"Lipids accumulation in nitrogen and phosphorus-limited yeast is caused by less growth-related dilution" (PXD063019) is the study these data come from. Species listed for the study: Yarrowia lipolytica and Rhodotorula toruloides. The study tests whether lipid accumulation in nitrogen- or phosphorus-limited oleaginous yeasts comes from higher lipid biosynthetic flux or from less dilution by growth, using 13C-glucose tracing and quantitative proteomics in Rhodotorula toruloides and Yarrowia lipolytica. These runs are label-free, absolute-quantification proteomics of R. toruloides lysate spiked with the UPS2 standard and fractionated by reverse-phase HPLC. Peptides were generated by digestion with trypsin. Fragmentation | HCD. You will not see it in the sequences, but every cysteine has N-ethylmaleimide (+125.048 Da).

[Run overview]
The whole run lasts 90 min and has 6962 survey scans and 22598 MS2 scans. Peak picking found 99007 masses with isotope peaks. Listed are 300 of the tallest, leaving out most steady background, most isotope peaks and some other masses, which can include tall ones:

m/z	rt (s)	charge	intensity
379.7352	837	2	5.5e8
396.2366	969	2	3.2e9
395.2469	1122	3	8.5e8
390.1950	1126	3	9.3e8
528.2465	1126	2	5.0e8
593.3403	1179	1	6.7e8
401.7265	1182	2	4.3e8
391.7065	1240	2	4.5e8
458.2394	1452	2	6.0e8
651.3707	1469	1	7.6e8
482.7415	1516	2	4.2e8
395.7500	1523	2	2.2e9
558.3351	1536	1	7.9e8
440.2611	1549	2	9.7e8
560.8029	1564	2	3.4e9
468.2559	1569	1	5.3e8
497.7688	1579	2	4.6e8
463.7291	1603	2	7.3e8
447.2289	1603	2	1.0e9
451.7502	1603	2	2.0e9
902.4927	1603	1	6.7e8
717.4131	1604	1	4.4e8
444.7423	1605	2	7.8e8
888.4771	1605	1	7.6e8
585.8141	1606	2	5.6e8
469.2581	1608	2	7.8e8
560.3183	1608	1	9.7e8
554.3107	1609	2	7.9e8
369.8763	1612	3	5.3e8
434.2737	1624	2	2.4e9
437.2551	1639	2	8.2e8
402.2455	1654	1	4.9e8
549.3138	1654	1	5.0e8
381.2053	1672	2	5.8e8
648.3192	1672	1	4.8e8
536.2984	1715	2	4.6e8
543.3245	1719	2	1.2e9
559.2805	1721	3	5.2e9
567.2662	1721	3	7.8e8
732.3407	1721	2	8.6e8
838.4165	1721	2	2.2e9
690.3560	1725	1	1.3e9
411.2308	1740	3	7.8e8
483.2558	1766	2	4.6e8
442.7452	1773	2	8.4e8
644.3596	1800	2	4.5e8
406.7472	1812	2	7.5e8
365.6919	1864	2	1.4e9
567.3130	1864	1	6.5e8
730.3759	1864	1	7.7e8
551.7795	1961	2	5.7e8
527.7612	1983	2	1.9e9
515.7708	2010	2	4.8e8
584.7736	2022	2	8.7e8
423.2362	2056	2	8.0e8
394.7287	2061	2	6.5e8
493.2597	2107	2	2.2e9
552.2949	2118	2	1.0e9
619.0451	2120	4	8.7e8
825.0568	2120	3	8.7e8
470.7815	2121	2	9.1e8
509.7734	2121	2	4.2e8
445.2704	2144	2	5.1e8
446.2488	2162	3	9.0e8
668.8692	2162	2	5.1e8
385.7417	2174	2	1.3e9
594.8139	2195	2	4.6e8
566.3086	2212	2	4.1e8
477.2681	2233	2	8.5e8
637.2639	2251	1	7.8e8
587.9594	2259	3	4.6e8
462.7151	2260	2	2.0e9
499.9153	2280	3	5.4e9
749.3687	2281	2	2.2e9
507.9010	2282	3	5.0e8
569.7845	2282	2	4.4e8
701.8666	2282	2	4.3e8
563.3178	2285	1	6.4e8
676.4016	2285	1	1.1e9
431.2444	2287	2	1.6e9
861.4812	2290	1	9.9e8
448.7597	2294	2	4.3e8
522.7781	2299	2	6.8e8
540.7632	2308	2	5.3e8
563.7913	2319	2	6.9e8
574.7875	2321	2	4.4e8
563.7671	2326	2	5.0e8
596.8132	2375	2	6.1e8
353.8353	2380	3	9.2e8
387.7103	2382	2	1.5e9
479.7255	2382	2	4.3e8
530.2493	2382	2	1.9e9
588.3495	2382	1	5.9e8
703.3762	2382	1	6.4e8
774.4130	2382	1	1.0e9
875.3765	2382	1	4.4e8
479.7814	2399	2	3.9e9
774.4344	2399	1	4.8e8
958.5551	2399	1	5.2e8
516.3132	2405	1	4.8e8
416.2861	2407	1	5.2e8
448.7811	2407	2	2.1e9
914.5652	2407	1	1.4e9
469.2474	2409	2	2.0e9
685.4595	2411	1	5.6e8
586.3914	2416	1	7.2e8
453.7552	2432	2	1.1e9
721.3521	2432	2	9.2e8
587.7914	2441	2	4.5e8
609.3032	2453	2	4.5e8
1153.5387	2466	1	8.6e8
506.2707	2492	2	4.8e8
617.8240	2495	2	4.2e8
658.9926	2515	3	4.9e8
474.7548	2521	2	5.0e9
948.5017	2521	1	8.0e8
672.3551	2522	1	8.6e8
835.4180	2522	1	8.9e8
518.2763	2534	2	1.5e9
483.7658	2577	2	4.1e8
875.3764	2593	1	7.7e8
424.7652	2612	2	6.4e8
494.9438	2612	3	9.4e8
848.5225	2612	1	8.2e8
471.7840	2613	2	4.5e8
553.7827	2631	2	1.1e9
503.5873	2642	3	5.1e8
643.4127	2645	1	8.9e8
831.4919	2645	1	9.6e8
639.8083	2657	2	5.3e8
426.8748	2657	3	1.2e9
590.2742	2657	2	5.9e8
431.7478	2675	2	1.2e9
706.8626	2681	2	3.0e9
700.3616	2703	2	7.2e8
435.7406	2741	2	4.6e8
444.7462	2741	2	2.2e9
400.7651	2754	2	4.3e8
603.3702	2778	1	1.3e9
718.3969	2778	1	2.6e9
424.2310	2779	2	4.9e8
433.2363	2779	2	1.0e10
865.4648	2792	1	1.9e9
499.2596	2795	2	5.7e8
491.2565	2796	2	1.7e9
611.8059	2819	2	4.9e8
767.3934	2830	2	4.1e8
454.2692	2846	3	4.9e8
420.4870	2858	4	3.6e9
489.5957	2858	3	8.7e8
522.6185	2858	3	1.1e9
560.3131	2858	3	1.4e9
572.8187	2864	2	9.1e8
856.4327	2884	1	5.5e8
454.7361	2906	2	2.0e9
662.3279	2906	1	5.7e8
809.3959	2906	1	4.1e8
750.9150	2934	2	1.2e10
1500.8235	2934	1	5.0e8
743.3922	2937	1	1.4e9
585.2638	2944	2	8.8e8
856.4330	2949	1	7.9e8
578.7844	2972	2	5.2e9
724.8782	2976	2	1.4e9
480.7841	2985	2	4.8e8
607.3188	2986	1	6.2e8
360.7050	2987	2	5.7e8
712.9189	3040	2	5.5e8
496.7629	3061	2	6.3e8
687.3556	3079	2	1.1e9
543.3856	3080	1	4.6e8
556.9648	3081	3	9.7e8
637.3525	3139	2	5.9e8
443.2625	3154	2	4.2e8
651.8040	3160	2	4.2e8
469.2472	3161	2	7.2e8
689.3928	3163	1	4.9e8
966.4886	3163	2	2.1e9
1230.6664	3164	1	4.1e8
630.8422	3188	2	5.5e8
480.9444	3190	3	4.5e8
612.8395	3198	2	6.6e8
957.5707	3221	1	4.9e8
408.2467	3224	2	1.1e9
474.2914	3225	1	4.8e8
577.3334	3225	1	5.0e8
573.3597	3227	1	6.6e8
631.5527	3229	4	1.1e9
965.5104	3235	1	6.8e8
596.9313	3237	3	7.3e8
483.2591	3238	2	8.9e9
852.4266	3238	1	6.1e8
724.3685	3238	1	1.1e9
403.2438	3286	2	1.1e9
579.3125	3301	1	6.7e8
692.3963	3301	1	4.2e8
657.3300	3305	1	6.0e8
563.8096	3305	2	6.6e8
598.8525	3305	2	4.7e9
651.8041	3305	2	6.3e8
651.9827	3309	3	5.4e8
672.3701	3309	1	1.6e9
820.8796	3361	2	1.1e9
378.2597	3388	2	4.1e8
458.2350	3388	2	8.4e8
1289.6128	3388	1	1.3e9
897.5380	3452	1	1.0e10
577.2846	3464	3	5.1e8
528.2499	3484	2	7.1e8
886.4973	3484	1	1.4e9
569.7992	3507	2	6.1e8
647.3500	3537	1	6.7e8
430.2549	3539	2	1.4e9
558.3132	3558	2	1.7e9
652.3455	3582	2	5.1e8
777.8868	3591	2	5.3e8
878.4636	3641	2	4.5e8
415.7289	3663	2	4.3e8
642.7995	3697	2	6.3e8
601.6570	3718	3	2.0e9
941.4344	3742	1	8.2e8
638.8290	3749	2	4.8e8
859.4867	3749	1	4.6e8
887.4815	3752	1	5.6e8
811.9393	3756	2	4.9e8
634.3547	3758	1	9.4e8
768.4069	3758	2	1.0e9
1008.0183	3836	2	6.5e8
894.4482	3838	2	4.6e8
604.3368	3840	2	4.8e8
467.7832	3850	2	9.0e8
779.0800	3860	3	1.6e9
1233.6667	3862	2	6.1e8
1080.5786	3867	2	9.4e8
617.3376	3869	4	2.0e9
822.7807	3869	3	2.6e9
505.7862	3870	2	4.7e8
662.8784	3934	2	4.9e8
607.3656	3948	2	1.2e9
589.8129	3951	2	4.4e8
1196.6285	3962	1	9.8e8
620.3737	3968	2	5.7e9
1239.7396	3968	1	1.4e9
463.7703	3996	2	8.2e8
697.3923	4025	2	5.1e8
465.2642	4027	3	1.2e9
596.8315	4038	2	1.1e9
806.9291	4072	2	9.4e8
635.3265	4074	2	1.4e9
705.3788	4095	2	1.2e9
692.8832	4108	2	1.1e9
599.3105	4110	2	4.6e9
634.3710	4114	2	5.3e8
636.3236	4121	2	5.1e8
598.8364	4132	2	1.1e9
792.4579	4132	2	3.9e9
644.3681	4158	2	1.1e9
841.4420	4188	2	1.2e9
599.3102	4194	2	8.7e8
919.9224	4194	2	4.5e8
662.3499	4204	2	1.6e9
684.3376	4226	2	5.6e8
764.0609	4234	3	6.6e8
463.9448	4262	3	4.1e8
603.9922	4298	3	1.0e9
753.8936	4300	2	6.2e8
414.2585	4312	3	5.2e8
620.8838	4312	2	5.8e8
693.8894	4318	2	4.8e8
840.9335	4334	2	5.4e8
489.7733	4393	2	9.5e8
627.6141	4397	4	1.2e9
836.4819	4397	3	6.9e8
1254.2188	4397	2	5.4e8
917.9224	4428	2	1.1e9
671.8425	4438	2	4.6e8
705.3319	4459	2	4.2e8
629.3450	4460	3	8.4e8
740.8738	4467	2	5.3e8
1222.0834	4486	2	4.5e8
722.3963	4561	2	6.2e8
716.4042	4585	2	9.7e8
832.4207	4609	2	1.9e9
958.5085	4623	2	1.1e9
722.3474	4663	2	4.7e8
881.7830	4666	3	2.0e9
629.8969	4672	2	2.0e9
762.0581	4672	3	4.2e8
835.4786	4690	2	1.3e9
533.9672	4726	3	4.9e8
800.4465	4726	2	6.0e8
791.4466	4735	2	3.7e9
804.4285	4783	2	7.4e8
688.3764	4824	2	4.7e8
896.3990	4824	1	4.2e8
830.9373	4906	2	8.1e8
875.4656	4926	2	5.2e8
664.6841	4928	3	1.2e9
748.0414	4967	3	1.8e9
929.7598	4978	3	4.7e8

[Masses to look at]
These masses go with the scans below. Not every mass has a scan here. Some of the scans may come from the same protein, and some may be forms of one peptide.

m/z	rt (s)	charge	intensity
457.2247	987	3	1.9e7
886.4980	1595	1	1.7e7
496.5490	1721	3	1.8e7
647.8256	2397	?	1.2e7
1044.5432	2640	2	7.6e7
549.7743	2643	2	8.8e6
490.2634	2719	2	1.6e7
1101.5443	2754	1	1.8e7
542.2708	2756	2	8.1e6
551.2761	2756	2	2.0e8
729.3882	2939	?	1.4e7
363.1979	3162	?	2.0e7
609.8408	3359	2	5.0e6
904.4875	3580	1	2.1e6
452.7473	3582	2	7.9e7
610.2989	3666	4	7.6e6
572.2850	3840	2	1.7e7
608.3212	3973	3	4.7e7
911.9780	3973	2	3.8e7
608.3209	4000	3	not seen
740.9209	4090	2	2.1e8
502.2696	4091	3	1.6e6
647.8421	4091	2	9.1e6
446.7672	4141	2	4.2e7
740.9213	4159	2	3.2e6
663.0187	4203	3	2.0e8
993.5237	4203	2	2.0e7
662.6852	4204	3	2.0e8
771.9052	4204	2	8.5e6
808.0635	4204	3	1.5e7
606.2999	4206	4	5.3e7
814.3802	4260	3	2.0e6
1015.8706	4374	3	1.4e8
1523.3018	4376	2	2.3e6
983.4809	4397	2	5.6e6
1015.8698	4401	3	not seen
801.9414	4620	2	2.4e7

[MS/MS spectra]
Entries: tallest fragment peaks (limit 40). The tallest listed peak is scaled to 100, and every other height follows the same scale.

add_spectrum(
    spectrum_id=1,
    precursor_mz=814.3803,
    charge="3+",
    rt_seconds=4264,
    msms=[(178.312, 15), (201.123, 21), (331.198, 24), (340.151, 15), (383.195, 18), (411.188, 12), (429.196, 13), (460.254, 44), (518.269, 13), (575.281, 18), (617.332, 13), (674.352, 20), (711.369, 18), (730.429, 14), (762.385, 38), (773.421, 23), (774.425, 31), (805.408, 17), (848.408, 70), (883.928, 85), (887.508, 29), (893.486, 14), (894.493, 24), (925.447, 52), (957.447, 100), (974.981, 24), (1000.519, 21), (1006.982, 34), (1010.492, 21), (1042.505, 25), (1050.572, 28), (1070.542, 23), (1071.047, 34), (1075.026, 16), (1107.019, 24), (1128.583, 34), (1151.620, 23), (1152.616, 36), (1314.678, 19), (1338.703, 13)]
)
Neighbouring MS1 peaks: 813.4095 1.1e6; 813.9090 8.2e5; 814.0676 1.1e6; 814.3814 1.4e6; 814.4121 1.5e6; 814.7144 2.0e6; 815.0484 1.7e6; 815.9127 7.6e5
Match: EVEAVM[Oxidation]AGDFNPFNQRPFSNR (very likely)
Interpreted peaks: a2 = 201.123; b3-H2O = 340.151; b4-H2O = 411.188; y12^2 = 762.385; y14^2 = 848.408; y15^2 = 883.928; y16-CH4SO^2 = 925.447; y16^2 = 957.447; y17-CH4SO^2 = 974.981; y8-H2O = 1000.519; y17^2 = 1006.982; y18^2 = 1042.505; y19-CH4SO^2 = 1075.026; y19^2 = 1107.019
Further peaks fit a co-eluting peptide: TSTWTYLVVDPSTR (2+), giving y4 = 460.254; y5 = 575.281; y6 = 674.352; y7 = 773.421

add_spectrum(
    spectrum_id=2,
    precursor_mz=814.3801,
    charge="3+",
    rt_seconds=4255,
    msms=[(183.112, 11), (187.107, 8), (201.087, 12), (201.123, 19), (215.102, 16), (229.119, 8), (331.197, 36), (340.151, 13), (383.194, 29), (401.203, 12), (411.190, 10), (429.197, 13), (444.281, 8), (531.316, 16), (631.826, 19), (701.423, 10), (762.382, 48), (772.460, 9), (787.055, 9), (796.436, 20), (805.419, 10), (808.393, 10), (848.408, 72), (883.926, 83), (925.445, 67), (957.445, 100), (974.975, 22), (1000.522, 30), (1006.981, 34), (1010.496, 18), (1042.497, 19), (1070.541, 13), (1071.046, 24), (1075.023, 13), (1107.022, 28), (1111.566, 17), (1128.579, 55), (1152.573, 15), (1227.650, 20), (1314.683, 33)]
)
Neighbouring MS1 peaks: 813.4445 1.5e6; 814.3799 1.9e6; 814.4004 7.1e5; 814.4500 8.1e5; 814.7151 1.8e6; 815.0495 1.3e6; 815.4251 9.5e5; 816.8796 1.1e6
Same precursor as scan 1 and at about the same time. Recurring here: that scan's y12^2, y14^2, y15^2, y16^2, y17^2, y18^2 and y19^2.
Match: EVEAVM[Oxidation]AGDFNPFNQRPFSNR (very likely)
Interpreted peaks: internal-EA = 201.087; a2 = 201.123; b2 = 229.119; b3-H2O = 340.151; a4 = 401.203; b4-H2O = 411.190; b4 = 429.197; y10^2 = 631.826; y12^2 = 762.382; y14^2 = 848.408; y15^2 = 883.926; y16-CH4SO^2 = 925.445; y16^2 = 957.445; y17-CH4SO^2 = 974.975; y17^2 = 1006.981; y18-CH4SO^2 = 1010.496; y18^2 = 1042.497; y19-CH4SO^2 = 1075.023; y19^2 = 1107.022

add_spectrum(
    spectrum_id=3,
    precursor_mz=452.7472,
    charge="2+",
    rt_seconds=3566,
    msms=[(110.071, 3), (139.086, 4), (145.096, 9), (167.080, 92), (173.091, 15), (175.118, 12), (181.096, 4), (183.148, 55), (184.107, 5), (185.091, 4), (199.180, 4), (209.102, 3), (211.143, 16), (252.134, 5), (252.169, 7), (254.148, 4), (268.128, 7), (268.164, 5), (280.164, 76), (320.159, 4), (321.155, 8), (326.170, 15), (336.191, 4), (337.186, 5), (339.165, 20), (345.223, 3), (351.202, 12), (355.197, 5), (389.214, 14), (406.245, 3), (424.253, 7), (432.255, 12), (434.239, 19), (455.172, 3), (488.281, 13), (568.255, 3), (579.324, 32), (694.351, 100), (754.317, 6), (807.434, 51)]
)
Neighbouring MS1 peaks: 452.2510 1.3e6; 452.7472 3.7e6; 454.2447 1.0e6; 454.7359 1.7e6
Match: PLDFSLGR (near certain)
Interpreted peaks: y1 = 175.118; a2 = 183.148; b2 = 211.143; b3 = 326.170; y6-NH3^2 = 339.165; y3 = 345.223; y4 = 432.255; y5 = 579.324; y6 = 694.351; y7 = 807.434

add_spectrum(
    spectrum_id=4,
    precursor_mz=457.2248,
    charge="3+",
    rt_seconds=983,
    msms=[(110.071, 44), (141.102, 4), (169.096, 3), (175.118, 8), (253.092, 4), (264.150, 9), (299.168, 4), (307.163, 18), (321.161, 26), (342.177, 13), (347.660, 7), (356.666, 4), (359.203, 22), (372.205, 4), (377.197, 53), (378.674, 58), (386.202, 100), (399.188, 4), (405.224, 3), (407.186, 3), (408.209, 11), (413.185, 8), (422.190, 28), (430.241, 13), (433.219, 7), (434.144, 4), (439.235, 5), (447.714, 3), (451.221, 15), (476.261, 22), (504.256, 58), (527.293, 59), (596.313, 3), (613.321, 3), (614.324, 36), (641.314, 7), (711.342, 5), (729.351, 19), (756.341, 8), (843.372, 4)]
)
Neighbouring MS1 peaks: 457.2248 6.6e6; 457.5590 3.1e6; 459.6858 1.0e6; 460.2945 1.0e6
Match: REFAHDSPAPSR (near certain)
Interpreted peaks: imm H = 110.071; internal-PA-CO = 141.102; internal-PA = 169.096; y1 = 175.118; internal-HD = 253.092; y5^2 = 264.150; b5^2 = 321.161; y3-NH3 = 342.177; y7-NH3^2 = 356.666; y3 = 359.203; b6^2 = 378.674; a3 = 405.224; b7-H2O^2 = 413.185; b7^2 = 422.190; y4 = 430.241; b3 = 433.219; p-H2O^3 = 451.221; a4 = 476.261; b4 = 504.256; y5 = 527.293; y6-H2O = 596.313; a5 = 613.321; y6 = 614.324; b5 = 641.314; y7-H2O = 711.342; y7 = 729.351; b6 = 756.341; b7 = 843.372

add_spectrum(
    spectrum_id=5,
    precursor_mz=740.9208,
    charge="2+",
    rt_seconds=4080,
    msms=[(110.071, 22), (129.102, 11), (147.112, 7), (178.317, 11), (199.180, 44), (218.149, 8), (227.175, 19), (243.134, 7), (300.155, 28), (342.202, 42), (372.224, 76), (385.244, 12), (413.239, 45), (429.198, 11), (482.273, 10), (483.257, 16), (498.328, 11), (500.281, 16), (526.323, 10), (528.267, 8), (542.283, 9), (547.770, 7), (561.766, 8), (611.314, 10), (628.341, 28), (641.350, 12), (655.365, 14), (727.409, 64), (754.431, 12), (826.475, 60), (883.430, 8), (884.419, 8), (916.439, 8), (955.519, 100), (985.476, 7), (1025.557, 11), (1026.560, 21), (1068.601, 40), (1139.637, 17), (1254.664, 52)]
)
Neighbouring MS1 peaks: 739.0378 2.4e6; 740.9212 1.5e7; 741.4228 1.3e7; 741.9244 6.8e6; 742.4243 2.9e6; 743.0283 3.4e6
Match: LLDALEVVQQPGAK (near certain)
Interpreted peaks: y1-H2O = 129.102; y1 = 147.112; a2 = 199.180; y2 = 218.149; b2 = 227.175; internal-LE = 243.134; internal-LDA = 300.155; b3 = 342.202; y4 = 372.224; a4 = 385.244; b4 = 413.239; internal-DALE = 429.198; y5-NH3 = 483.257; a5 = 498.328; y5 = 500.281; b5 = 526.323; y6-NH3 = 611.314; y6 = 628.341; b6 = 655.365; y7 = 727.409; b7 = 754.431; y8 = 826.475; y9 = 955.519; y10 = 1068.601; y11 = 1139.637; y12 = 1254.664

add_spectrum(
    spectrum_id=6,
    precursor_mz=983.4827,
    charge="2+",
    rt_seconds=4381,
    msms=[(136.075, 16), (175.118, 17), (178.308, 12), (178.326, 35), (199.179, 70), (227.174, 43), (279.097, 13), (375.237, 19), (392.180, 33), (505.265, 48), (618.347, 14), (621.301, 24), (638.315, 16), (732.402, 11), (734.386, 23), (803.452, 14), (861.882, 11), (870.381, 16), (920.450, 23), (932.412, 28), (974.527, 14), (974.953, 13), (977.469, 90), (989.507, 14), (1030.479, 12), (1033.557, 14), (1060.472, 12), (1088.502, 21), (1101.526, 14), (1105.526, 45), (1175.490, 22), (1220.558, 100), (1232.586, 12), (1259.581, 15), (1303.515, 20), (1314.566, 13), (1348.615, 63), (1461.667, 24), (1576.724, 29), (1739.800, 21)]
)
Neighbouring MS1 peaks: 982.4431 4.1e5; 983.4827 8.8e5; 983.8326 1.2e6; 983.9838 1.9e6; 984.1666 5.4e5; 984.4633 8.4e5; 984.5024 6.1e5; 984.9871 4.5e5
Match: no confident match

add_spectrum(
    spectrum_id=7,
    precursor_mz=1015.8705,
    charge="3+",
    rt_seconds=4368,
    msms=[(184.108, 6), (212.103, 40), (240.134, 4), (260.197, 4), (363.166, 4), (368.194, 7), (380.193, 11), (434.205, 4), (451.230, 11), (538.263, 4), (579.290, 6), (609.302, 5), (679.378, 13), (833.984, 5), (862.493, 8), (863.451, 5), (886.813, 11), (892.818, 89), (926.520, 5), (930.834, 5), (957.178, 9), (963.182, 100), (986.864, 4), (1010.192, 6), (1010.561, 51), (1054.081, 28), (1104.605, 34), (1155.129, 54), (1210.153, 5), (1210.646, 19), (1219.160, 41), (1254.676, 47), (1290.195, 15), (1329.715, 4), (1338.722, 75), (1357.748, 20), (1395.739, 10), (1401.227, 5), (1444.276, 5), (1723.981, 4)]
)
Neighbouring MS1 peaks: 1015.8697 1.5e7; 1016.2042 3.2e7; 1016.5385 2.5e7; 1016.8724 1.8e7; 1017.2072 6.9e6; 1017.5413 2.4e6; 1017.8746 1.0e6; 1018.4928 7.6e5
Match: SAPNPAAQTTSPAQGPVIPQRLPFTEELK (near certain)
Interpreted peaks: internal-PN-CO = 184.108; internal-PN = 212.103; internal-PAA = 240.134; y2 = 260.197; internal-PAAQ = 368.194; internal-APNP = 380.193; internal-PNPAA = 451.230; b6 = 538.263; internal-PNPAAQ = 579.290; b7 = 609.302; y11^2 = 679.378; y14^2 = 833.984; y15^2 = 862.493; y7 = 863.451; y16^2 = 926.520; y26^3 = 930.834; y27^3 = 963.182; y28^3 = 986.864; p-NH3^3 = 1010.192; y18^2 = 1010.561; y19^2 = 1054.081; y20^2 = 1104.605; y21^2 = 1155.129; y22-H2O^2 = 1210.153; y22-NH3^2 = 1210.646; y22^2 = 1219.160; y23^2 = 1254.676; y24^2 = 1290.195; y25-H2O^2 = 1329.715; y25^2 = 1338.722; y11 = 1357.748; y26^2 = 1395.739; y27^2 = 1444.276; y15 = 1723.981

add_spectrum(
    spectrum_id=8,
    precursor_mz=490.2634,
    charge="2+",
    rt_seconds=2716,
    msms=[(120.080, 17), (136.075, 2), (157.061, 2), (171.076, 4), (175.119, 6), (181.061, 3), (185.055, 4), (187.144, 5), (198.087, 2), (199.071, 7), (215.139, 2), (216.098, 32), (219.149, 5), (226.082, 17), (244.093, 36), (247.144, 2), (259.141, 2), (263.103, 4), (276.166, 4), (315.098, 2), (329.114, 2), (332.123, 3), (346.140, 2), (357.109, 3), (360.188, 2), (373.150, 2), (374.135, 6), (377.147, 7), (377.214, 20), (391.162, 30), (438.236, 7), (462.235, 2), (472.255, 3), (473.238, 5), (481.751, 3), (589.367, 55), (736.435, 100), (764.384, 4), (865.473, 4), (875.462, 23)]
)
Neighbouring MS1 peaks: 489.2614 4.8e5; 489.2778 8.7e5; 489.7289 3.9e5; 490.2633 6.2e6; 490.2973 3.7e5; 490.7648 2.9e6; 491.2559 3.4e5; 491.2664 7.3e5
Match: NEFVLTTR (near certain)
Interpreted peaks: imm F = 120.080; y1 = 175.119; internal-LT-CO = 187.144; internal-LT = 215.139; a2 = 216.098; internal-FV-CO = 219.149; b2-H2O = 226.082; b2 = 244.093; internal-FV = 247.144; y2-NH3 = 259.141; y2 = 276.166; y3-NH3 = 360.188; b3-H2O = 373.150; b3-NH3 = 374.135; y3 = 377.214; b3 = 391.162; p-NH3^2 = 481.751; y5 = 589.367; y6 = 736.435; y7 = 865.473

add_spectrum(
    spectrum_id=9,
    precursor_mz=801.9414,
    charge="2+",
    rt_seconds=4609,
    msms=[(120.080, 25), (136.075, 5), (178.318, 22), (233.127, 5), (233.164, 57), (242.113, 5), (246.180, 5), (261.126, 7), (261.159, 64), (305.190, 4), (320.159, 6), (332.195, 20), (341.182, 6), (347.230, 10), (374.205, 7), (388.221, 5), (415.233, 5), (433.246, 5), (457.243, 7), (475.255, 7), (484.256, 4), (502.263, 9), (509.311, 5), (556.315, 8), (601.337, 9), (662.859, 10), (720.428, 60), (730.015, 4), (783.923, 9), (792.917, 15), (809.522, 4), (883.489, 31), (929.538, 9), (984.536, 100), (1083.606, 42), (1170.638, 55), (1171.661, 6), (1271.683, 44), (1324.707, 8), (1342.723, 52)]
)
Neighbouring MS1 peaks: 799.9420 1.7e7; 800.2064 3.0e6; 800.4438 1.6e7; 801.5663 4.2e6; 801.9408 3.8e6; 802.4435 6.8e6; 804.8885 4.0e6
Match: LFATSVTYPYLTVK (near certain)
Interpreted peaks: imm F = 120.080; imm Y = 136.075; a2 = 233.164; y2 = 246.180; b2 = 261.159; internal-FAT = 320.159; b3 = 332.195; y3 = 347.230; internal-PYL = 374.205; b4-H2O = 415.233; b4 = 433.246; internal-PYLT = 475.255; y8-NH3^2 = 484.256; b5-H2O = 502.263; b6-H2O = 601.337; y12-H2O^2 = 662.859; y6 = 720.428; y7 = 883.489; y8 = 984.536; y9 = 1083.606; y10 = 1170.638; y11 = 1271.683; y12-H2O = 1324.707; y12 = 1342.723

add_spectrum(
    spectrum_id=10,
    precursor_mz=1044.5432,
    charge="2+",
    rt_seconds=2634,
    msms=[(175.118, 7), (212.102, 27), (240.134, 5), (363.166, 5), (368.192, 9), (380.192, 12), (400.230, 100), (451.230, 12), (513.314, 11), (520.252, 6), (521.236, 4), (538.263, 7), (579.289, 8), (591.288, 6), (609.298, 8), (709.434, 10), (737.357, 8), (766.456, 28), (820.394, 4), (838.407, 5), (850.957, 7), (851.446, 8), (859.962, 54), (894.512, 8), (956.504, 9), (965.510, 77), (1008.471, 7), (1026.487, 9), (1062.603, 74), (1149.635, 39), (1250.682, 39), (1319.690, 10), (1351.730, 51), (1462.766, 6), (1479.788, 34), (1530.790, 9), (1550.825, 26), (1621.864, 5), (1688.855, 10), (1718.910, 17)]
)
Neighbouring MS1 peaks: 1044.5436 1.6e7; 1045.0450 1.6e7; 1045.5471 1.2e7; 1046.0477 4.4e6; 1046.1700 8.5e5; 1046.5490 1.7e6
Compared with scan 7, this peptide measures about 957.52 Da lighter. Shared peaks include scan 7's b6 and b7. Shifted by that mass, divided by the ion's charge: that scan's y11 to 400.230 (y3 here), y15 to 766.456 (y7 here), y25^2 to 859.962 (y17^2 here), y27^2 to 965.510 (y19^2 here).
Match: SAPNPAAQTTSPAQGPVIPQR (near certain)
Interpreted peaks: y1 = 175.118; internal-PN = 212.102; internal-PAA = 240.134; internal-PAAQ = 368.192; internal-APNP = 380.192; y3 = 400.230; internal-PNPAA = 451.230; y4 = 513.314; b6-H2O = 520.252; b6-NH3 = 521.236; b6 = 538.263; internal-PNPAAQ = 579.289; b7-H2O = 591.288; b7 = 609.298; y6 = 709.434; b8 = 737.357; y7 = 766.456; b9-H2O = 820.394; b9 = 838.407; y17-H2O^2 = 850.957; y17-NH3^2 = 851.446; y17^2 = 859.962; y8 = 894.512; y19-H2O^2 = 956.504; y19^2 = 965.510; b11-H2O = 1008.471; b11 = 1026.487; y10 = 1062.603; y11 = 1149.635; y12 = 1250.682; y13 = 1351.730; y14-NH3 = 1462.766; y14 = 1479.788; y15 = 1550.825; y16 = 1621.864; b18 = 1688.855; y17 = 1718.910

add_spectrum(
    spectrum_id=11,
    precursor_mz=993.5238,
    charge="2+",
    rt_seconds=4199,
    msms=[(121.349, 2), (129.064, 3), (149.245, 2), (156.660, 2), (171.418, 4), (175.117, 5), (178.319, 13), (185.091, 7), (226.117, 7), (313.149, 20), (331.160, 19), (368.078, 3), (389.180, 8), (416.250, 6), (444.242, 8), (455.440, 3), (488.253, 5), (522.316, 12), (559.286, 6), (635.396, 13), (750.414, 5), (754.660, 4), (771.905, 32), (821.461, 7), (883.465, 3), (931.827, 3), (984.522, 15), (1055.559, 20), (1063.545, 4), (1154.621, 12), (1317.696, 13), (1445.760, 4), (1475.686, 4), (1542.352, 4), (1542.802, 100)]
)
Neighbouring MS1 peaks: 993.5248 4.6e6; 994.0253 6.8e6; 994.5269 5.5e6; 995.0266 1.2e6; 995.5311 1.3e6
Match: TTQIPQYVAYADLPHLR (near certain)
Interpreted peaks: y1 = 175.117; b2-H2O = 185.091; internal-PQ = 226.117; b3-H2O = 313.149; b3 = 331.160; internal-PQY = 389.180; a4 = 416.250; b4 = 444.242; y4 = 522.316; internal-PQYVA = 559.286; y5 = 635.396; y6 = 750.414; y13^2 = 771.905; y7 = 821.461; y15-H2O^2 = 883.465; y8 = 984.522; y9 = 1055.559; y10 = 1154.621; y11 = 1317.696; y12 = 1445.760; y13 = 1542.802

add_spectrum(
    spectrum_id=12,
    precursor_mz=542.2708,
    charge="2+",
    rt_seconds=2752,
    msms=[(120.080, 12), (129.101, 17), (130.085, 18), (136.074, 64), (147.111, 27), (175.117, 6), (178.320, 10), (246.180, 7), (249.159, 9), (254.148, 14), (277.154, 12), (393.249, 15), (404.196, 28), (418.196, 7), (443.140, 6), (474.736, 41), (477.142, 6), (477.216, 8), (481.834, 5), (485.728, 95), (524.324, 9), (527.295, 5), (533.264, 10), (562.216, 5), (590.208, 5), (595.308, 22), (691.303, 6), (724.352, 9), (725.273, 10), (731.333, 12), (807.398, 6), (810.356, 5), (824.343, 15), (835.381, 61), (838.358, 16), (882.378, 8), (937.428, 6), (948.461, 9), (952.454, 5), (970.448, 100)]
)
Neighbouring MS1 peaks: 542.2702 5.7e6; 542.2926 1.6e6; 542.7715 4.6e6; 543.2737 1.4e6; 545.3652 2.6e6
Match: LYT[Dehydrated]ESDFVK (very likely)
Interpreted peaks: imm F = 120.080; y1-H2O = 129.101; y1-NH3 = 130.085; imm Y = 136.074; y1 = 147.111; y2 = 246.180; a2 = 249.159; b2 = 277.154; y3 = 393.249; y7^2 = 404.196; y8-NH3^2 = 477.216; y8^2 = 485.728; p-H2O^2 = 533.264; y5 = 595.308; y6 = 724.352; b7 = 838.358; b8 = 937.428; y8 = 970.448

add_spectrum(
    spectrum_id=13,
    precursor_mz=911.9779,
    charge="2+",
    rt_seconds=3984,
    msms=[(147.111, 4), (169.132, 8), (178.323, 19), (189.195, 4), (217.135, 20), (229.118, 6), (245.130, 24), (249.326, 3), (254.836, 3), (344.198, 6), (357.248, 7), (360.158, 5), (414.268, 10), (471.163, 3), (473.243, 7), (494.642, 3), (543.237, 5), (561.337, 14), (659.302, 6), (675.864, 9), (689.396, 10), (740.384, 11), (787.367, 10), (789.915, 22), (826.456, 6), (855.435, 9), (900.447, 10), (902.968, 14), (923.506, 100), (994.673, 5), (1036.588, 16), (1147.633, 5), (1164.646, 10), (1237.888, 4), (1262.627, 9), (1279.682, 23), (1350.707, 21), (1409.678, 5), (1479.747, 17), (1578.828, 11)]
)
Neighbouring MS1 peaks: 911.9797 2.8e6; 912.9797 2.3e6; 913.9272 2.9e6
Match: IMVEADQLPHQFGPLK (near certain)
Interpreted peaks: y1 = 147.111; a2 = 217.135; internal-VE = 229.118; b2 = 245.130; b3 = 344.198; y3 = 357.248; internal-MVE = 360.158; y4 = 414.268; b4 = 473.243; y5 = 561.337; b6 = 659.302; y12^2 = 675.864; y6 = 689.396; y13^2 = 740.384; b7 = 787.367; y14^2 = 789.915; y7 = 826.456; y15^2 = 855.435; b8 = 900.447; p-H2O^2 = 902.968; y8 = 923.506; y9 = 1036.588; y10-NH3 = 1147.633; y10 = 1164.646; b11 = 1262.627; y11 = 1279.682; y12 = 1350.707; b12 = 1409.678; y13 = 1479.747; y14 = 1578.828

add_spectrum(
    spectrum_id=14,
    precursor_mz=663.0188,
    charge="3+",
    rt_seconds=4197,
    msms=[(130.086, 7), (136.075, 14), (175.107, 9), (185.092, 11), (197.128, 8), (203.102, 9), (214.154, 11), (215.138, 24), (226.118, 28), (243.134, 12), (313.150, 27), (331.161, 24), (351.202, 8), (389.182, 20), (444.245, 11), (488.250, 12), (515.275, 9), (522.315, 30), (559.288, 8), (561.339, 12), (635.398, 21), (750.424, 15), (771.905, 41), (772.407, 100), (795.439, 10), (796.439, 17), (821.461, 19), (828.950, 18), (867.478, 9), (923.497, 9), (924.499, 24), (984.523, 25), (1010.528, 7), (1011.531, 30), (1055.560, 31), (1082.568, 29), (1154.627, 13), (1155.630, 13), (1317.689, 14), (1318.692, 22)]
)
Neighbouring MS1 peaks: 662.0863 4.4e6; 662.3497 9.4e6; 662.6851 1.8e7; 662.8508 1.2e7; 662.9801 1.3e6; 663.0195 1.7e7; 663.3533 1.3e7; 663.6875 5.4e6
Match: TTQIPQYVAYADLPHLR isolated at M+1 (near certain)
Interpreted peaks: imm Y = 136.075; a2 = 175.107; b2-H2O = 185.092; b2 = 203.102; internal-PQ = 226.118; b3-H2O = 313.150; b3 = 331.161; internal-PQY = 389.182; b4 = 444.245; internal-PQYV = 488.250; y4 = 522.315; internal-PQYVA = 559.288; y5 = 635.398; y6 = 750.424; y13^2 = 771.905; y13^2 13C = 772.407; y7 = 821.461; y8 = 984.523; y9 = 1055.560; y10 = 1154.627; y10 13C = 1155.630; y11 = 1317.689; y11 13C = 1318.692

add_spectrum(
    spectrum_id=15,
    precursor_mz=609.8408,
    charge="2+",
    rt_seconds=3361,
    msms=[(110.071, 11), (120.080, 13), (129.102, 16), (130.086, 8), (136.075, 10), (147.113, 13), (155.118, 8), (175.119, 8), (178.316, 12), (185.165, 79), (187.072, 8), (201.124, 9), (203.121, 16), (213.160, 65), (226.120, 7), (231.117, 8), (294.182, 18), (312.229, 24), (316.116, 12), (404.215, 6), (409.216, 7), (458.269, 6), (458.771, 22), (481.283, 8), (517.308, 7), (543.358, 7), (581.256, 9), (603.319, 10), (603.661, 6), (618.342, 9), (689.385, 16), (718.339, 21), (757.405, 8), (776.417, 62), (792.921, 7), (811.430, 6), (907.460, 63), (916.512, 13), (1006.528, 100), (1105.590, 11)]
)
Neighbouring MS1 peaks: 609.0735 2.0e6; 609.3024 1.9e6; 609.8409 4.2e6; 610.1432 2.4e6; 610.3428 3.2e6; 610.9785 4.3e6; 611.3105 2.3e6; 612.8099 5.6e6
Match: IVVMSATLDAAK (near certain)
Interpreted peaks: y1-H2O = 129.102; y1-NH3 = 130.086; y1 = 147.113; a2 = 185.165; internal-DA = 187.072; y2-NH3 = 201.124; internal-VM-CO = 203.121; b2 = 213.160; internal-VM = 231.117; b3 = 312.229; y4 = 404.215; y6 = 618.342; y7 = 689.385; y8 = 776.417; y9 = 907.460; y10 = 1006.528; y11 = 1105.590

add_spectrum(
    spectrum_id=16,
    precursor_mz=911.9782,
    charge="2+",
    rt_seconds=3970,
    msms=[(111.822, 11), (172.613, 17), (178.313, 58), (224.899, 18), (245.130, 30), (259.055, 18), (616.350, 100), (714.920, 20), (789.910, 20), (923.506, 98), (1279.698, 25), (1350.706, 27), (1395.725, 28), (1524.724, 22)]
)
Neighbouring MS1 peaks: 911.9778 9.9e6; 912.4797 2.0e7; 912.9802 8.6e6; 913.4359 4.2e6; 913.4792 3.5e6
The same precursor as scan 13 and at about the same time. Recurring here: scan 13's b2, y8, y12 and y14^2.
Match: IMVEADQLPHQFGPLK (very likely)
Interpreted peaks: b2 = 245.130; y14^2 = 789.910; y8 = 923.506; y12 = 1350.706

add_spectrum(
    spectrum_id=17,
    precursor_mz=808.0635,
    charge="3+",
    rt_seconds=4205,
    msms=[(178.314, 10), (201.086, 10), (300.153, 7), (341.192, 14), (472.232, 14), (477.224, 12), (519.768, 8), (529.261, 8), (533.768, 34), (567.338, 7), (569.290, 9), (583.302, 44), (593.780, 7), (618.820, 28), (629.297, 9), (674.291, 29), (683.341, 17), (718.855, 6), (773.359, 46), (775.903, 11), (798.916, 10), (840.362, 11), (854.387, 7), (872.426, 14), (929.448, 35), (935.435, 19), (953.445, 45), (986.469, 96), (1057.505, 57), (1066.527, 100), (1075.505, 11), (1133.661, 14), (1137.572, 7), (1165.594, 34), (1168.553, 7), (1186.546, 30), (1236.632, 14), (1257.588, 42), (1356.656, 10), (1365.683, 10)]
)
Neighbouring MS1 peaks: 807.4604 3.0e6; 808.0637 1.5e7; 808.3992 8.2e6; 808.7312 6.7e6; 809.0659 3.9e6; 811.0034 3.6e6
Match: VWDHASGSLLVAEAGGVVSDMHGK (likely) / VWDHASGSILVAEAGGVVSDMHGK (long shot)
These differ only by I and L, which have the same mass.
Interpreted peaks, taking the likeliest candidate: internal-AE = 201.086; internal-VAE = 300.153; y3 = 341.192; y4 = 472.232; b9^2 = 477.224; y11^2 = 529.261; b10^2 = 533.768; b11^2 = 583.302; y12^2 = 593.780; b12^2 = 618.820; y13^2 = 629.297; y6 = 674.291; b13^2 = 683.341; b14^2 = 718.855; y7 = 773.359; b8 = 840.362; y8 = 872.426; y9 = 929.448; b9-H2O = 935.435; b9 = 953.445; y10 = 986.469; y11 = 1057.505; b10 = 1066.527; b11 = 1165.594; y12 = 1186.546; b12 = 1236.632; y13 = 1257.588; y14 = 1356.656; b13 = 1365.683

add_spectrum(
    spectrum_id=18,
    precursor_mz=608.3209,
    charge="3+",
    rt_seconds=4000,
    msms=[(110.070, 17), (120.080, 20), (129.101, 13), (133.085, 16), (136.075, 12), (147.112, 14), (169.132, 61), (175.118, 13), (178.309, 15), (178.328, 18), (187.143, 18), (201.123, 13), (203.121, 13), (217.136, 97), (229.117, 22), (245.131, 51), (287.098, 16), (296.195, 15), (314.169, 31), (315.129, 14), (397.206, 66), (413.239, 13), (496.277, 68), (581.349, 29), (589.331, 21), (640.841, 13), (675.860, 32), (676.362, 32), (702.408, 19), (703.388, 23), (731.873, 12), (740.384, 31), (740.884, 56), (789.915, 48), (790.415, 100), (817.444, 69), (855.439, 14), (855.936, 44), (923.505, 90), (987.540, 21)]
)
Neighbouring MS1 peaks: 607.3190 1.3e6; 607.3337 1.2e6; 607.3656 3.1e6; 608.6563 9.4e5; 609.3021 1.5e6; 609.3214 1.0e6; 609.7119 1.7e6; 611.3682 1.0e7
The same neutral mass as scan 13, at another charge and at about the same time. Recurring here: scan 13's b2, y1, y8, y12^2, y13^2, y14^2 and y15^2.
Match: IMVEADQLPHQFGPLK (very likely)
Interpreted peaks: imm H = 110.070; imm F = 120.080; y1-H2O = 129.101; y1 = 147.112; a2 = 217.136; b2 = 245.131; internal-ADQ = 315.129; y12^2 = 675.860; y12^2 13C = 676.362; y13-NH3^2 = 731.873; y13^2 = 740.384; y13^2 13C = 740.884; y14^2 = 789.915; y15^2 = 855.439; y8 = 923.505

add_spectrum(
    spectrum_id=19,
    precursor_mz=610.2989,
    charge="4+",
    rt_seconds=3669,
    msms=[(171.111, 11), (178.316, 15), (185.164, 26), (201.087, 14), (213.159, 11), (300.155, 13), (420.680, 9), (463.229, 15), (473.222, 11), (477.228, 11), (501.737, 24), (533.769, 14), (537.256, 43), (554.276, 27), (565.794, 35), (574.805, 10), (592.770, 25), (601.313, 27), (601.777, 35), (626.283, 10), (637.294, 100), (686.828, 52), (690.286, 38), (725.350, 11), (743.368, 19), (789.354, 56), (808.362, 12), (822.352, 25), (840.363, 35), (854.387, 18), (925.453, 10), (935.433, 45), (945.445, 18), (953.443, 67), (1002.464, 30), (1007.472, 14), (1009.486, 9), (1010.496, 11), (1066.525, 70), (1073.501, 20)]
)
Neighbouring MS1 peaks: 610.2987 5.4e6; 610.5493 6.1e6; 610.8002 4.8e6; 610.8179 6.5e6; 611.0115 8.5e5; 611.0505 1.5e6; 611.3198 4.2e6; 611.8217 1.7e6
Match: VWDHASGSLLVAEAGGVVSDM[Oxidation]HGK (toss-up) / VWDHASGSILVAEAGGVVSDM[Oxidation]HGK (long shot)
These differ only by I and L, which have the same mass.
Interpreted peaks, taking the likeliest candidate: internal-VA = 171.111; internal-LV-CO = 185.164; internal-AE = 201.087; internal-LV = 213.159; internal-VAE = 300.155; b8^2 = 420.680; y9^2 = 473.222; b9^2 = 477.228; y10^2 = 501.737; b10^2 = 533.769; y11^2 = 537.256; y12-H2O^2 = 592.770; y12^2 = 601.777; y6-CH4SO = 626.283; y13^2 = 637.294; y14^2 = 686.828; y6 = 690.286; y15^2 = 743.368; y7 = 789.354; b8-H2O = 822.352; b8 = 840.363; a9 = 925.453; b9-H2O = 935.433; y9 = 945.445; b9 = 953.443; y10 = 1002.464; y21-H2O^2 = 1010.496; b10 = 1066.525; y11 = 1073.501

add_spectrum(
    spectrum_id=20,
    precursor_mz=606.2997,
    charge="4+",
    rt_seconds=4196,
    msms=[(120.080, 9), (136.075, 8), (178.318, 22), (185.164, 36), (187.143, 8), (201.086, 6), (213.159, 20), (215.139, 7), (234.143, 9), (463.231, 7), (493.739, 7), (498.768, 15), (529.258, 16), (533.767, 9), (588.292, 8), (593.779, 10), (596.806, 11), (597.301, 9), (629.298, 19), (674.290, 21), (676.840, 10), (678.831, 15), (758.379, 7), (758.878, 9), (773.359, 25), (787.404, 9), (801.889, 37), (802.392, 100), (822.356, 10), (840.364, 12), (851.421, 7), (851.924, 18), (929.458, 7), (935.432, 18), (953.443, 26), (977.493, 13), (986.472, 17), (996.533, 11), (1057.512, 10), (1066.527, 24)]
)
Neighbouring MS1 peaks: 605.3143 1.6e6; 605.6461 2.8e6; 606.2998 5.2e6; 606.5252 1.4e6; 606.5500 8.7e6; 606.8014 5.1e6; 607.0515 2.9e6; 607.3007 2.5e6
Match: VWDHASGSLLVAEAGGVVSDMHGK (toss-up) / VWDHASGSILVAEAGGVVSDMHGK (long shot)
These differ only by I and L, which have the same mass.
Interpreted peaks, taking the likeliest candidate: y10^2 = 493.739; y11^2 = 529.258; b10^2 = 533.767; y12^2 = 593.779; y13^2 = 629.298; y6 = 674.290; y14^2 = 678.831; y7 = 773.359; b8-H2O = 822.356; b8 = 840.364; y9 = 929.458; b9-H2O = 935.432; b9 = 953.443; y10 = 986.472; y11 = 1057.512; b10 = 1066.527

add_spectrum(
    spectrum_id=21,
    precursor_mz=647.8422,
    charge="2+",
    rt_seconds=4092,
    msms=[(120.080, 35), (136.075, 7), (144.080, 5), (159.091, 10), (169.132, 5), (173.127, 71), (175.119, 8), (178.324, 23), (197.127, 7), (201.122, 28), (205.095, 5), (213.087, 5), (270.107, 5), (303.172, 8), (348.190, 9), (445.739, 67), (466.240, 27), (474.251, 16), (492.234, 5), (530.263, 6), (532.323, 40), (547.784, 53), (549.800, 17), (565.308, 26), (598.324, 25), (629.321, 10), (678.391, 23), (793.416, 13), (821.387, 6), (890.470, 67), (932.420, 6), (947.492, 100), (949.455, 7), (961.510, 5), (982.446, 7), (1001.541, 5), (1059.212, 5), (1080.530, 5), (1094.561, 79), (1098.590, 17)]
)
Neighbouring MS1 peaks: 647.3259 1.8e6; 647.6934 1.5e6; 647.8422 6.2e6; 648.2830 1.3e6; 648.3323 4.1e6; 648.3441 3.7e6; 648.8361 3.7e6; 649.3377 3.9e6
Match: SIFGPDLVYQR (near certain)
Interpreted peaks: imm F = 120.080; imm Y = 136.075; a2 = 173.127; y1 = 175.119; b2 = 201.122; internal-FG = 205.095; internal-PD = 213.087; internal-GPD = 270.107; b3 = 348.190; y7^2 = 445.739; y3 = 466.240; y8^2 = 474.251; y9^2 = 547.784; y4 = 565.308; y5 = 678.391; y6 = 793.416; y7 = 890.470; y8 = 947.492; y9 = 1094.561

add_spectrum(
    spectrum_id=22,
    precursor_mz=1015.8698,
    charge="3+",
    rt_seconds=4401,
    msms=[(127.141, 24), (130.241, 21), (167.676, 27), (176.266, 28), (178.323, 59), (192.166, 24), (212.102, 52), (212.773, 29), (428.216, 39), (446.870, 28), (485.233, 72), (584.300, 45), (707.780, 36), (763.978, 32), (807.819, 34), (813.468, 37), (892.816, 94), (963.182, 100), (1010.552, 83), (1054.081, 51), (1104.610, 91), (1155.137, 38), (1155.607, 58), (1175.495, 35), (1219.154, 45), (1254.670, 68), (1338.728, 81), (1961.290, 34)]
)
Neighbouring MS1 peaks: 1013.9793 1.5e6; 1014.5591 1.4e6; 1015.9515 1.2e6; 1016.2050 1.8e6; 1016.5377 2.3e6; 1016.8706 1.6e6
The same precursor as scan 7. Recurring here: that scan's y18^2, y19^2, y20^2, y21^2, y22^2, y23^2, y25^2 and y27^3.
Match: SAPNPAAQTTSPAQGPVIPQRLPFTEELK (very likely)
Interpreted peaks: y27^3 = 963.182; y18^2 = 1010.552; y19^2 = 1054.081; y20^2 = 1104.610; y21^2 = 1155.137; y22^2 = 1219.154; y23^2 = 1254.670; y25^2 = 1338.728

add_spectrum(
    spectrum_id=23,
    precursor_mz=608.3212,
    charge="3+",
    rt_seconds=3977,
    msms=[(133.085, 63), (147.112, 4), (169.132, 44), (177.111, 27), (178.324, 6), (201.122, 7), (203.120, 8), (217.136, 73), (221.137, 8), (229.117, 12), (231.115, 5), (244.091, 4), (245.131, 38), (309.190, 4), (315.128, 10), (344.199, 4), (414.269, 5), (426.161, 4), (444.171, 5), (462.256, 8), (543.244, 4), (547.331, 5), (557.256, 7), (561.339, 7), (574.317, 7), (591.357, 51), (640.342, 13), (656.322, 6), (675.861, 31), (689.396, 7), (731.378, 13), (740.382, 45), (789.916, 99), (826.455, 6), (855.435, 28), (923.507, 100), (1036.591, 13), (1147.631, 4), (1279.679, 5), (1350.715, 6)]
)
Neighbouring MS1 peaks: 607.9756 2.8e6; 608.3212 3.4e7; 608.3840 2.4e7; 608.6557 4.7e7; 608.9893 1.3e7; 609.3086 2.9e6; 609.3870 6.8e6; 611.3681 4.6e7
The same neutral mass as scan 16, at another charge and at about the same time. Recurring here: scan 16's b2, y8, y12 and y14^2.
Match: IMVEADQLPHQFGPLK (near certain)
Interpreted peaks: y1 = 147.112; internal-VE-CO = 201.122; internal-MV-CO = 203.120; a2 = 217.136; internal-VE = 229.117; internal-MV = 231.115; internal-DQ = 244.091; b2 = 245.131; internal-ADQ = 315.128; b3 = 344.199; y4 = 414.269; internal-EADQ = 444.171; y8^2 = 462.256; y5 = 561.339; y10-NH3^2 = 574.317; y11^2 = 640.342; y12^2 = 675.861; y6 = 689.396; y13-H2O^2 = 731.378; y13^2 = 740.382; y14^2 = 789.916; y7 = 826.455; y15^2 = 855.435; y8 = 923.507; y9 = 1036.591; y10-NH3 = 1147.631; y11 = 1279.679; y12 = 1350.715

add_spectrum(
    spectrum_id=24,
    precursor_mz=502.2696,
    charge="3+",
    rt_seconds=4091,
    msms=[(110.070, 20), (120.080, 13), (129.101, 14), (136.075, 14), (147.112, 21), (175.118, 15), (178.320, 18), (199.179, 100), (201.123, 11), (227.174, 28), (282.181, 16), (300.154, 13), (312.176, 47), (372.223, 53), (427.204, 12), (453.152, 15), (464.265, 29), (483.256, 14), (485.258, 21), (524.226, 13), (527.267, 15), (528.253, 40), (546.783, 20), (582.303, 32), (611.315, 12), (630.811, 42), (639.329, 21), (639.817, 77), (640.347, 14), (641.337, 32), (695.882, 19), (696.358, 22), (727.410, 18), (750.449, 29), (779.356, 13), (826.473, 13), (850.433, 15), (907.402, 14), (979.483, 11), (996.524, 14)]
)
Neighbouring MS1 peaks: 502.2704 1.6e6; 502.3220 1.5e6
Compared with scan 5, the neutral mass is about 23.96 Da heavier. Recurring here: that scan's b2, y1, y4, y7 and y8. Shifted by that mass: that scan's y9 to 979.483.
Match: LLDALEVVQQPGAK and an aluminium ion in place of three protons (+23.958 Da), position not fixed by the fragments (very likely)
Interpreted peaks: y1-H2O = 129.101; y1 = 147.112; a2 = 199.179; y2-NH3 = 201.123; b2 = 227.174; internal-LDA = 300.154; y4 = 372.223; internal-DALE[Cation:Al] = 453.152; y5-NH3 = 483.256; y10^2 = 546.783; y11^2 = 582.303; y6-NH3 = 611.315; y12-H2O^2 = 630.811; y12^2 = 639.817; y13^2 = 696.358; y7 = 727.410; y8 = 826.473; y9 = 979.483

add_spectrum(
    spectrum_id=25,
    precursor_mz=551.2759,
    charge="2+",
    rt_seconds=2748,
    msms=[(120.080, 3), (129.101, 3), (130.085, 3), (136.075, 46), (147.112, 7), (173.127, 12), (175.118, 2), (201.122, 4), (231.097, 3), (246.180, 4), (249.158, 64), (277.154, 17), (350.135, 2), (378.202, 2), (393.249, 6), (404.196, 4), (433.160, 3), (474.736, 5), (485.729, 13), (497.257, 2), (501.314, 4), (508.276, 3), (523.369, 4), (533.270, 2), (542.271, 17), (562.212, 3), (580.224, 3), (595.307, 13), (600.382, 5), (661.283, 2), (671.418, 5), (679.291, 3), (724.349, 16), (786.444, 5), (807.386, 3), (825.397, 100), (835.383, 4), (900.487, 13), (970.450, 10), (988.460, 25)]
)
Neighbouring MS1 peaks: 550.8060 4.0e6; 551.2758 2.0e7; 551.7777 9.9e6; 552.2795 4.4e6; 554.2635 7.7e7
Against scan 12, this peptide measures about 18.01 Da heavier. Shared peaks include that scan's b2, y1, y2, y3, y5 and y6. Moved by the same mass: scan 12's y8 to 988.460.
Match: LYTESDFVK (near certain)
Interpreted peaks: imm F = 120.080; y1-H2O = 129.101; y1-NH3 = 130.085; imm Y = 136.075; y1 = 147.112; internal-TE = 231.097; y2 = 246.180; a2 = 249.158; b2 = 277.154; internal-SDF = 350.135; b3 = 378.202; y3 = 393.249; y7-H2O^2 = 404.196; y8-H2O^2 = 485.729; y4 = 508.276; p-H2O^2 = 542.271; y5 = 595.307; y6 = 724.349; y7-H2O = 807.386; y7 = 825.397; y8-H2O = 970.450; y8 = 988.460

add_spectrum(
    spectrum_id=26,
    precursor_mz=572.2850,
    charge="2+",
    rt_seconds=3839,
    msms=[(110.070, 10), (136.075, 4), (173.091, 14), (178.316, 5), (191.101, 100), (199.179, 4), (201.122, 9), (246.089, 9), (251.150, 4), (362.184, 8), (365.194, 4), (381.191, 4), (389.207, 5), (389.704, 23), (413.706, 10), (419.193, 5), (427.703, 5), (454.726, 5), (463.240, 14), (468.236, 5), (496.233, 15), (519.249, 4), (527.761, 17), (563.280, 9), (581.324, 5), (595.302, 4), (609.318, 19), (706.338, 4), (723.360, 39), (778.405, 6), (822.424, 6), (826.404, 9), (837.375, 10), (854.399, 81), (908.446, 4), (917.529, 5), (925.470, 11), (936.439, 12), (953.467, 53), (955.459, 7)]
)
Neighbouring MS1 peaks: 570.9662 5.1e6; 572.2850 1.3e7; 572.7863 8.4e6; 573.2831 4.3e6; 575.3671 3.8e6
Match: MNLHLNMVTA (near certain)
Interpreted peaks: imm H = 110.070; y2-H2O = 173.091; y2 = 191.101; internal-VT = 201.122; b2 = 246.089; internal-LH = 251.150; b6^2 = 362.184; internal-NLH = 365.194; b7-NH3^2 = 419.193; b7^2 = 427.703; b8-H2O^2 = 468.236; b4 = 496.233; b9-NH3^2 = 519.249; b9^2 = 527.761; p-H2O^2 = 563.280; a5 = 581.324; b5 = 609.318; b6-NH3 = 706.338; b6 = 723.360; a7 = 826.404; b7-NH3 = 837.375; b7 = 854.399; a8 = 925.470; b8-NH3 = 936.439; b8 = 953.467

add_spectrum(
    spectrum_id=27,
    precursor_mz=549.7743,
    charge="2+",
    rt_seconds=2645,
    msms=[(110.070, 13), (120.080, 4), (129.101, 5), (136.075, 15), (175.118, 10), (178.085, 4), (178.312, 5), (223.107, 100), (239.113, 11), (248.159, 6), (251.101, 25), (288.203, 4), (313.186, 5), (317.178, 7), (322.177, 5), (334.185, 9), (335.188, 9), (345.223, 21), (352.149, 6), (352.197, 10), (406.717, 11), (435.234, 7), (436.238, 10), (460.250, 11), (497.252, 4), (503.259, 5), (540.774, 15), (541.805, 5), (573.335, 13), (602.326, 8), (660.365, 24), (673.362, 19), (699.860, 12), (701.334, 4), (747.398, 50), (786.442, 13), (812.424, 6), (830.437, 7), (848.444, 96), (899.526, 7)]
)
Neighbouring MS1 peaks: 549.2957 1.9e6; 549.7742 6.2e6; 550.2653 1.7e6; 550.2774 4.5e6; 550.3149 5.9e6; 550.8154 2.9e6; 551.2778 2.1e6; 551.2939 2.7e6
Match: SYTSSLDGLR (near certain)
Interpreted peaks: imm Y = 136.075; y1 = 175.118; a2 = 223.107; b2 = 251.101; y2 = 288.203; y3 = 345.223; b3 = 352.149; y4 = 460.250; y9-H2O^2 = 497.252; y5 = 573.335; y6 = 660.365; y7 = 747.398; y8-H2O = 830.437; y8 = 848.444

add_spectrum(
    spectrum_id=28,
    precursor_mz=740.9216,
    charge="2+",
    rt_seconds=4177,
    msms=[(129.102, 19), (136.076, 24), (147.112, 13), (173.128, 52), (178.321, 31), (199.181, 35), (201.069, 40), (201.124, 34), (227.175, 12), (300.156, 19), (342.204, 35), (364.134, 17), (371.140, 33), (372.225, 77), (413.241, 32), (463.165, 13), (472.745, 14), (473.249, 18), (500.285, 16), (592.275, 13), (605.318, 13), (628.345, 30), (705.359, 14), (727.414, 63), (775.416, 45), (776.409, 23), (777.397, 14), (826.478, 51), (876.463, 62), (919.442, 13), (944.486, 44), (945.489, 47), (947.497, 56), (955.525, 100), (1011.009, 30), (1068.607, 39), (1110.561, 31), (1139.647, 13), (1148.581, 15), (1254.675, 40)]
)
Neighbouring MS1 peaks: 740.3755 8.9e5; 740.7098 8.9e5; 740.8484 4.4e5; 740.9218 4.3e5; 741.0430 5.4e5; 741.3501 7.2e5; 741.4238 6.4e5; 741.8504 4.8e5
Same precursor as scan 5, but 2 min later. The peaks in common include that scan's y5, y6, y7, y8, y9, y10, y11 and y12.
Match: LLDALEVVQQPGAK (near certain)
Interpreted peaks: y1-H2O = 129.102; y1 = 147.112; a2 = 199.181; y2-NH3 = 201.124; b2 = 227.175; internal-LDA = 300.156; b3 = 342.204; y4 = 372.225; b4 = 413.241; y5 = 500.285; y6 = 628.345; y7 = 727.414; y8 = 826.478; y9 = 955.525; y10 = 1068.607; y11 = 1139.647; y12 = 1254.675

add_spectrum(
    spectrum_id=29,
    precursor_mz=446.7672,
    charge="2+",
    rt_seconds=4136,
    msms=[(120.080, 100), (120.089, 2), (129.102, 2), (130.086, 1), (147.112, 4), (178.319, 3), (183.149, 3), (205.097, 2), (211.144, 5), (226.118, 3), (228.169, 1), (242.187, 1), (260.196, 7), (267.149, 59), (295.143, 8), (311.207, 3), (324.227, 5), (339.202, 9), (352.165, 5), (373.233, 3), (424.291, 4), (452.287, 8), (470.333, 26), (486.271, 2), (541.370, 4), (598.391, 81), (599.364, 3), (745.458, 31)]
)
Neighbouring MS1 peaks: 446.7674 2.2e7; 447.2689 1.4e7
Match: FFGAPLLK (near certain)
Interpreted peaks: imm F = 120.080; y1-H2O = 129.102; y1-NH3 = 130.086; y1 = 147.112; internal-PL-CO = 183.149; internal-FG = 205.097; internal-PL = 211.144; internal-GAP = 226.118; y2-H2O = 242.187; y2 = 260.196; a2 = 267.149; b2 = 295.143; internal-PLL = 324.227; internal-GAPL = 339.202; b3 = 352.165; y7^2 = 373.233; y4 = 470.333; y5 = 541.370; y6 = 598.391; y7 = 745.458

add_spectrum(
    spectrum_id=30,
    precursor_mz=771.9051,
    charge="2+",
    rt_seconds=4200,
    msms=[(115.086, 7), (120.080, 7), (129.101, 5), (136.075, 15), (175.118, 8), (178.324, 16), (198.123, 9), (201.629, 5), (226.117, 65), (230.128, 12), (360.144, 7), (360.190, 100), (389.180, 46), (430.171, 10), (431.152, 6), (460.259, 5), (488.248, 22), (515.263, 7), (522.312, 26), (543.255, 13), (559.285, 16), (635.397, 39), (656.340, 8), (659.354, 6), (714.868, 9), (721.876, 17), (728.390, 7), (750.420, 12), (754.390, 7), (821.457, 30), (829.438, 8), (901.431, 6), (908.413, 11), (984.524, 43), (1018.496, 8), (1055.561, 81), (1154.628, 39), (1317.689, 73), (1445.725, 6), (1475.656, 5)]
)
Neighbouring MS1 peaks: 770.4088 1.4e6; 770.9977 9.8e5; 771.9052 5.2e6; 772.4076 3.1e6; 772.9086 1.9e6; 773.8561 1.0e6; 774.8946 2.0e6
Compared with scan 11, the neutral mass is about 443.24 Da lighter. The two peak together, so the shorter may have broken off the longer in the ion source. Recurring here: that scan's y4, y5, y6, y7, y8, y9, y10 and y11.
Match: PQYVAYADLPHLR (near certain)
Interpreted peaks: imm Y = 136.075; y1 = 175.118; a2 = 198.123; b2 = 226.117; b3 = 389.180; b4 = 488.248; y4 = 522.312; b5 = 559.285; y5 = 635.397; y11^2 = 659.354; y12-NH3^2 = 714.868; y6 = 750.420; y7 = 821.457; b8 = 908.413; y8 = 984.524; y9 = 1055.561; y10 = 1154.628; y11 = 1317.689

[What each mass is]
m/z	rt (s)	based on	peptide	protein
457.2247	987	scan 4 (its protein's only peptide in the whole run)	REFAHDSPAPSR	Uncharacterized protein (A0A2S9ZZI2) (rests on one peptide)
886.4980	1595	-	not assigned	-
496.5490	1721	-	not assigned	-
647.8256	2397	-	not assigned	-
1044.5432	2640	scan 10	SAPNPAAQTTSPAQGPVIPQR	MICOS complex subunit MIC12 (A0A061B7B2)
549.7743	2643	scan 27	SYTSSLDGLR	RHTO0S02e04610g1_1 (A0A061AGC0)
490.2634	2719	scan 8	NEFVLTTR	RNA helicase (A0A2T0AD62)
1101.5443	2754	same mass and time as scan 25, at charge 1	LYTESDFVK	RNA helicase (A0A2T0AD62)
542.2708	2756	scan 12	LYT[Dehydrated]ESDFVK	RNA helicase (A0A2T0AD62)
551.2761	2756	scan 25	LYTESDFVK	RNA helicase (A0A2T0AD62)
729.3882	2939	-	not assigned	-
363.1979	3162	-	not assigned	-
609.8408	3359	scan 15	IVVMSATLDAAK	RNA helicase (A0A2T0AD62)
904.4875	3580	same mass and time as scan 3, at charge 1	PLDFSLGR	3'(2'),5'-bisphosphate nucleotidase (A0A0K3CNG3)
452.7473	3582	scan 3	PLDFSLGR	3'(2'),5'-bisphosphate nucleotidase (A0A0K3CNG3)
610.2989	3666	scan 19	VWDHASGSLLVAEAGGVVSDM[Oxidation]HGK (I or L uncertain)	3'(2'),5'-bisphosphate nucleotidase (A0A0K3CNG3)
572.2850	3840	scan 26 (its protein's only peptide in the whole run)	MNLHLNMVTA	Coatomer subunit zeta (A0A061B0A6) (rests on one peptide)
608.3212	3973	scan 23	IMVEADQLPHQFGPLK	RNA helicase (A0A2T0AD62)
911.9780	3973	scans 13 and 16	IMVEADQLPHQFGPLK	RNA helicase (A0A2T0AD62)
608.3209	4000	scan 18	IMVEADQLPHQFGPLK	RNA helicase (A0A2T0AD62)
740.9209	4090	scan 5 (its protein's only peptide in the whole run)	LLDALEVVQQPGAK	Adenylate kinase isoenzyme 6 homolog (A0A061AMU1) (rests on one peptide)
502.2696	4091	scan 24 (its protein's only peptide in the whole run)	LLDALEVVQQPGAK with an aluminium ion in place of three protons (+23.958 Da); the site is not settled	Adenylate kinase isoenzyme 6 homolog (A0A061AMU1) (rests on one peptide)
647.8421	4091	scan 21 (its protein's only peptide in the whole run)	SIFGPDLVYQR	Uncharacterized protein (A0A2T0AGF1) (rests on one peptide)
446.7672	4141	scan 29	FFGAPLLK	RNA helicase (A0A2T0AD62)
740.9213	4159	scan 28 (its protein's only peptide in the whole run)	LLDALEVVQQPGAK	Adenylate kinase isoenzyme 6 homolog (A0A061AMU1) (rests on one peptide)
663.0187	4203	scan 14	TTQIPQYVAYADLPHLR isolated at M+1	RNA helicase (A0A2T0AD62)
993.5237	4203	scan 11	TTQIPQYVAYADLPHLR	RNA helicase (A0A2T0AD62)
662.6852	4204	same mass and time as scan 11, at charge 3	TTQIPQYVAYADLPHLR	RNA helicase (A0A2T0AD62)
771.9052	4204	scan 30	PQYVAYADLPHLR	RNA helicase (A0A2T0AD62)
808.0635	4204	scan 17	VWDHASGSLLVAEAGGVVSDMHGK (I or L uncertain)	3'(2'),5'-bisphosphate nucleotidase (A0A0K3CNG3)
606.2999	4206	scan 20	VWDHASGSLLVAEAGGVVSDMHGK (I or L uncertain)	3'(2'),5'-bisphosphate nucleotidase (A0A0K3CNG3)
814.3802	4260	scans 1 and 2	EVEAVM[Oxidation]AGDFNPFNQRPFSNR	RNA helicase (A0A2T0AD62)
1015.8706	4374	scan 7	SAPNPAAQTTSPAQGPVIPQRLPFTEELK	MICOS complex subunit MIC12 (A0A061B7B2)
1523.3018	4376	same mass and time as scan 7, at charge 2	SAPNPAAQTTSPAQGPVIPQRLPFTEELK	MICOS complex subunit MIC12 (A0A061B7B2)
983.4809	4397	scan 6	not assigned	-
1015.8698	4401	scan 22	SAPNPAAQTTSPAQGPVIPQRLPFTEELK	MICOS complex subunit MIC12 (A0A061B7B2)
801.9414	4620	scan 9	LFATSVTYPYLTVK	RHTO0S02e04610g1_1 (A0A061AGC0)

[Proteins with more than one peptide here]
- Scans 1, 2, 8, 11, 12, 13, 14, 15, 16, 18, 23, 25, 29 and 30: 8 peptides of RNA helicase (AAT19DRAFT_12967, A0A2T0AD62). These scans cover residues 53-73, 114-130, 236-247, 252-259, 316-331, 432-440 and 685-692 of its 825 residues.
- Scans 3, 17, 19 and 20: 2 peptides of 3'(2'),5'-bisphosphate nucleotidase (FGENESH: predicted gene_13.209, A0A0K3CNG3). These scans cover residues 291-322 of its 354 residues.
- Scans 7, 10 and 22: 2 peptides of MICOS complex subunit MIC12 (RHTO0S_07e04126g, A0A061B7B2). These scans cover residues 46-74 of its 157 residues.
- Scans 9 and 27: 2 peptides of RHTO0S02e04610g1_1 (RHTO0S_02e04610g, A0A061AGC0). These scans cover residues 233-246 and 258-267 of its 322 residues.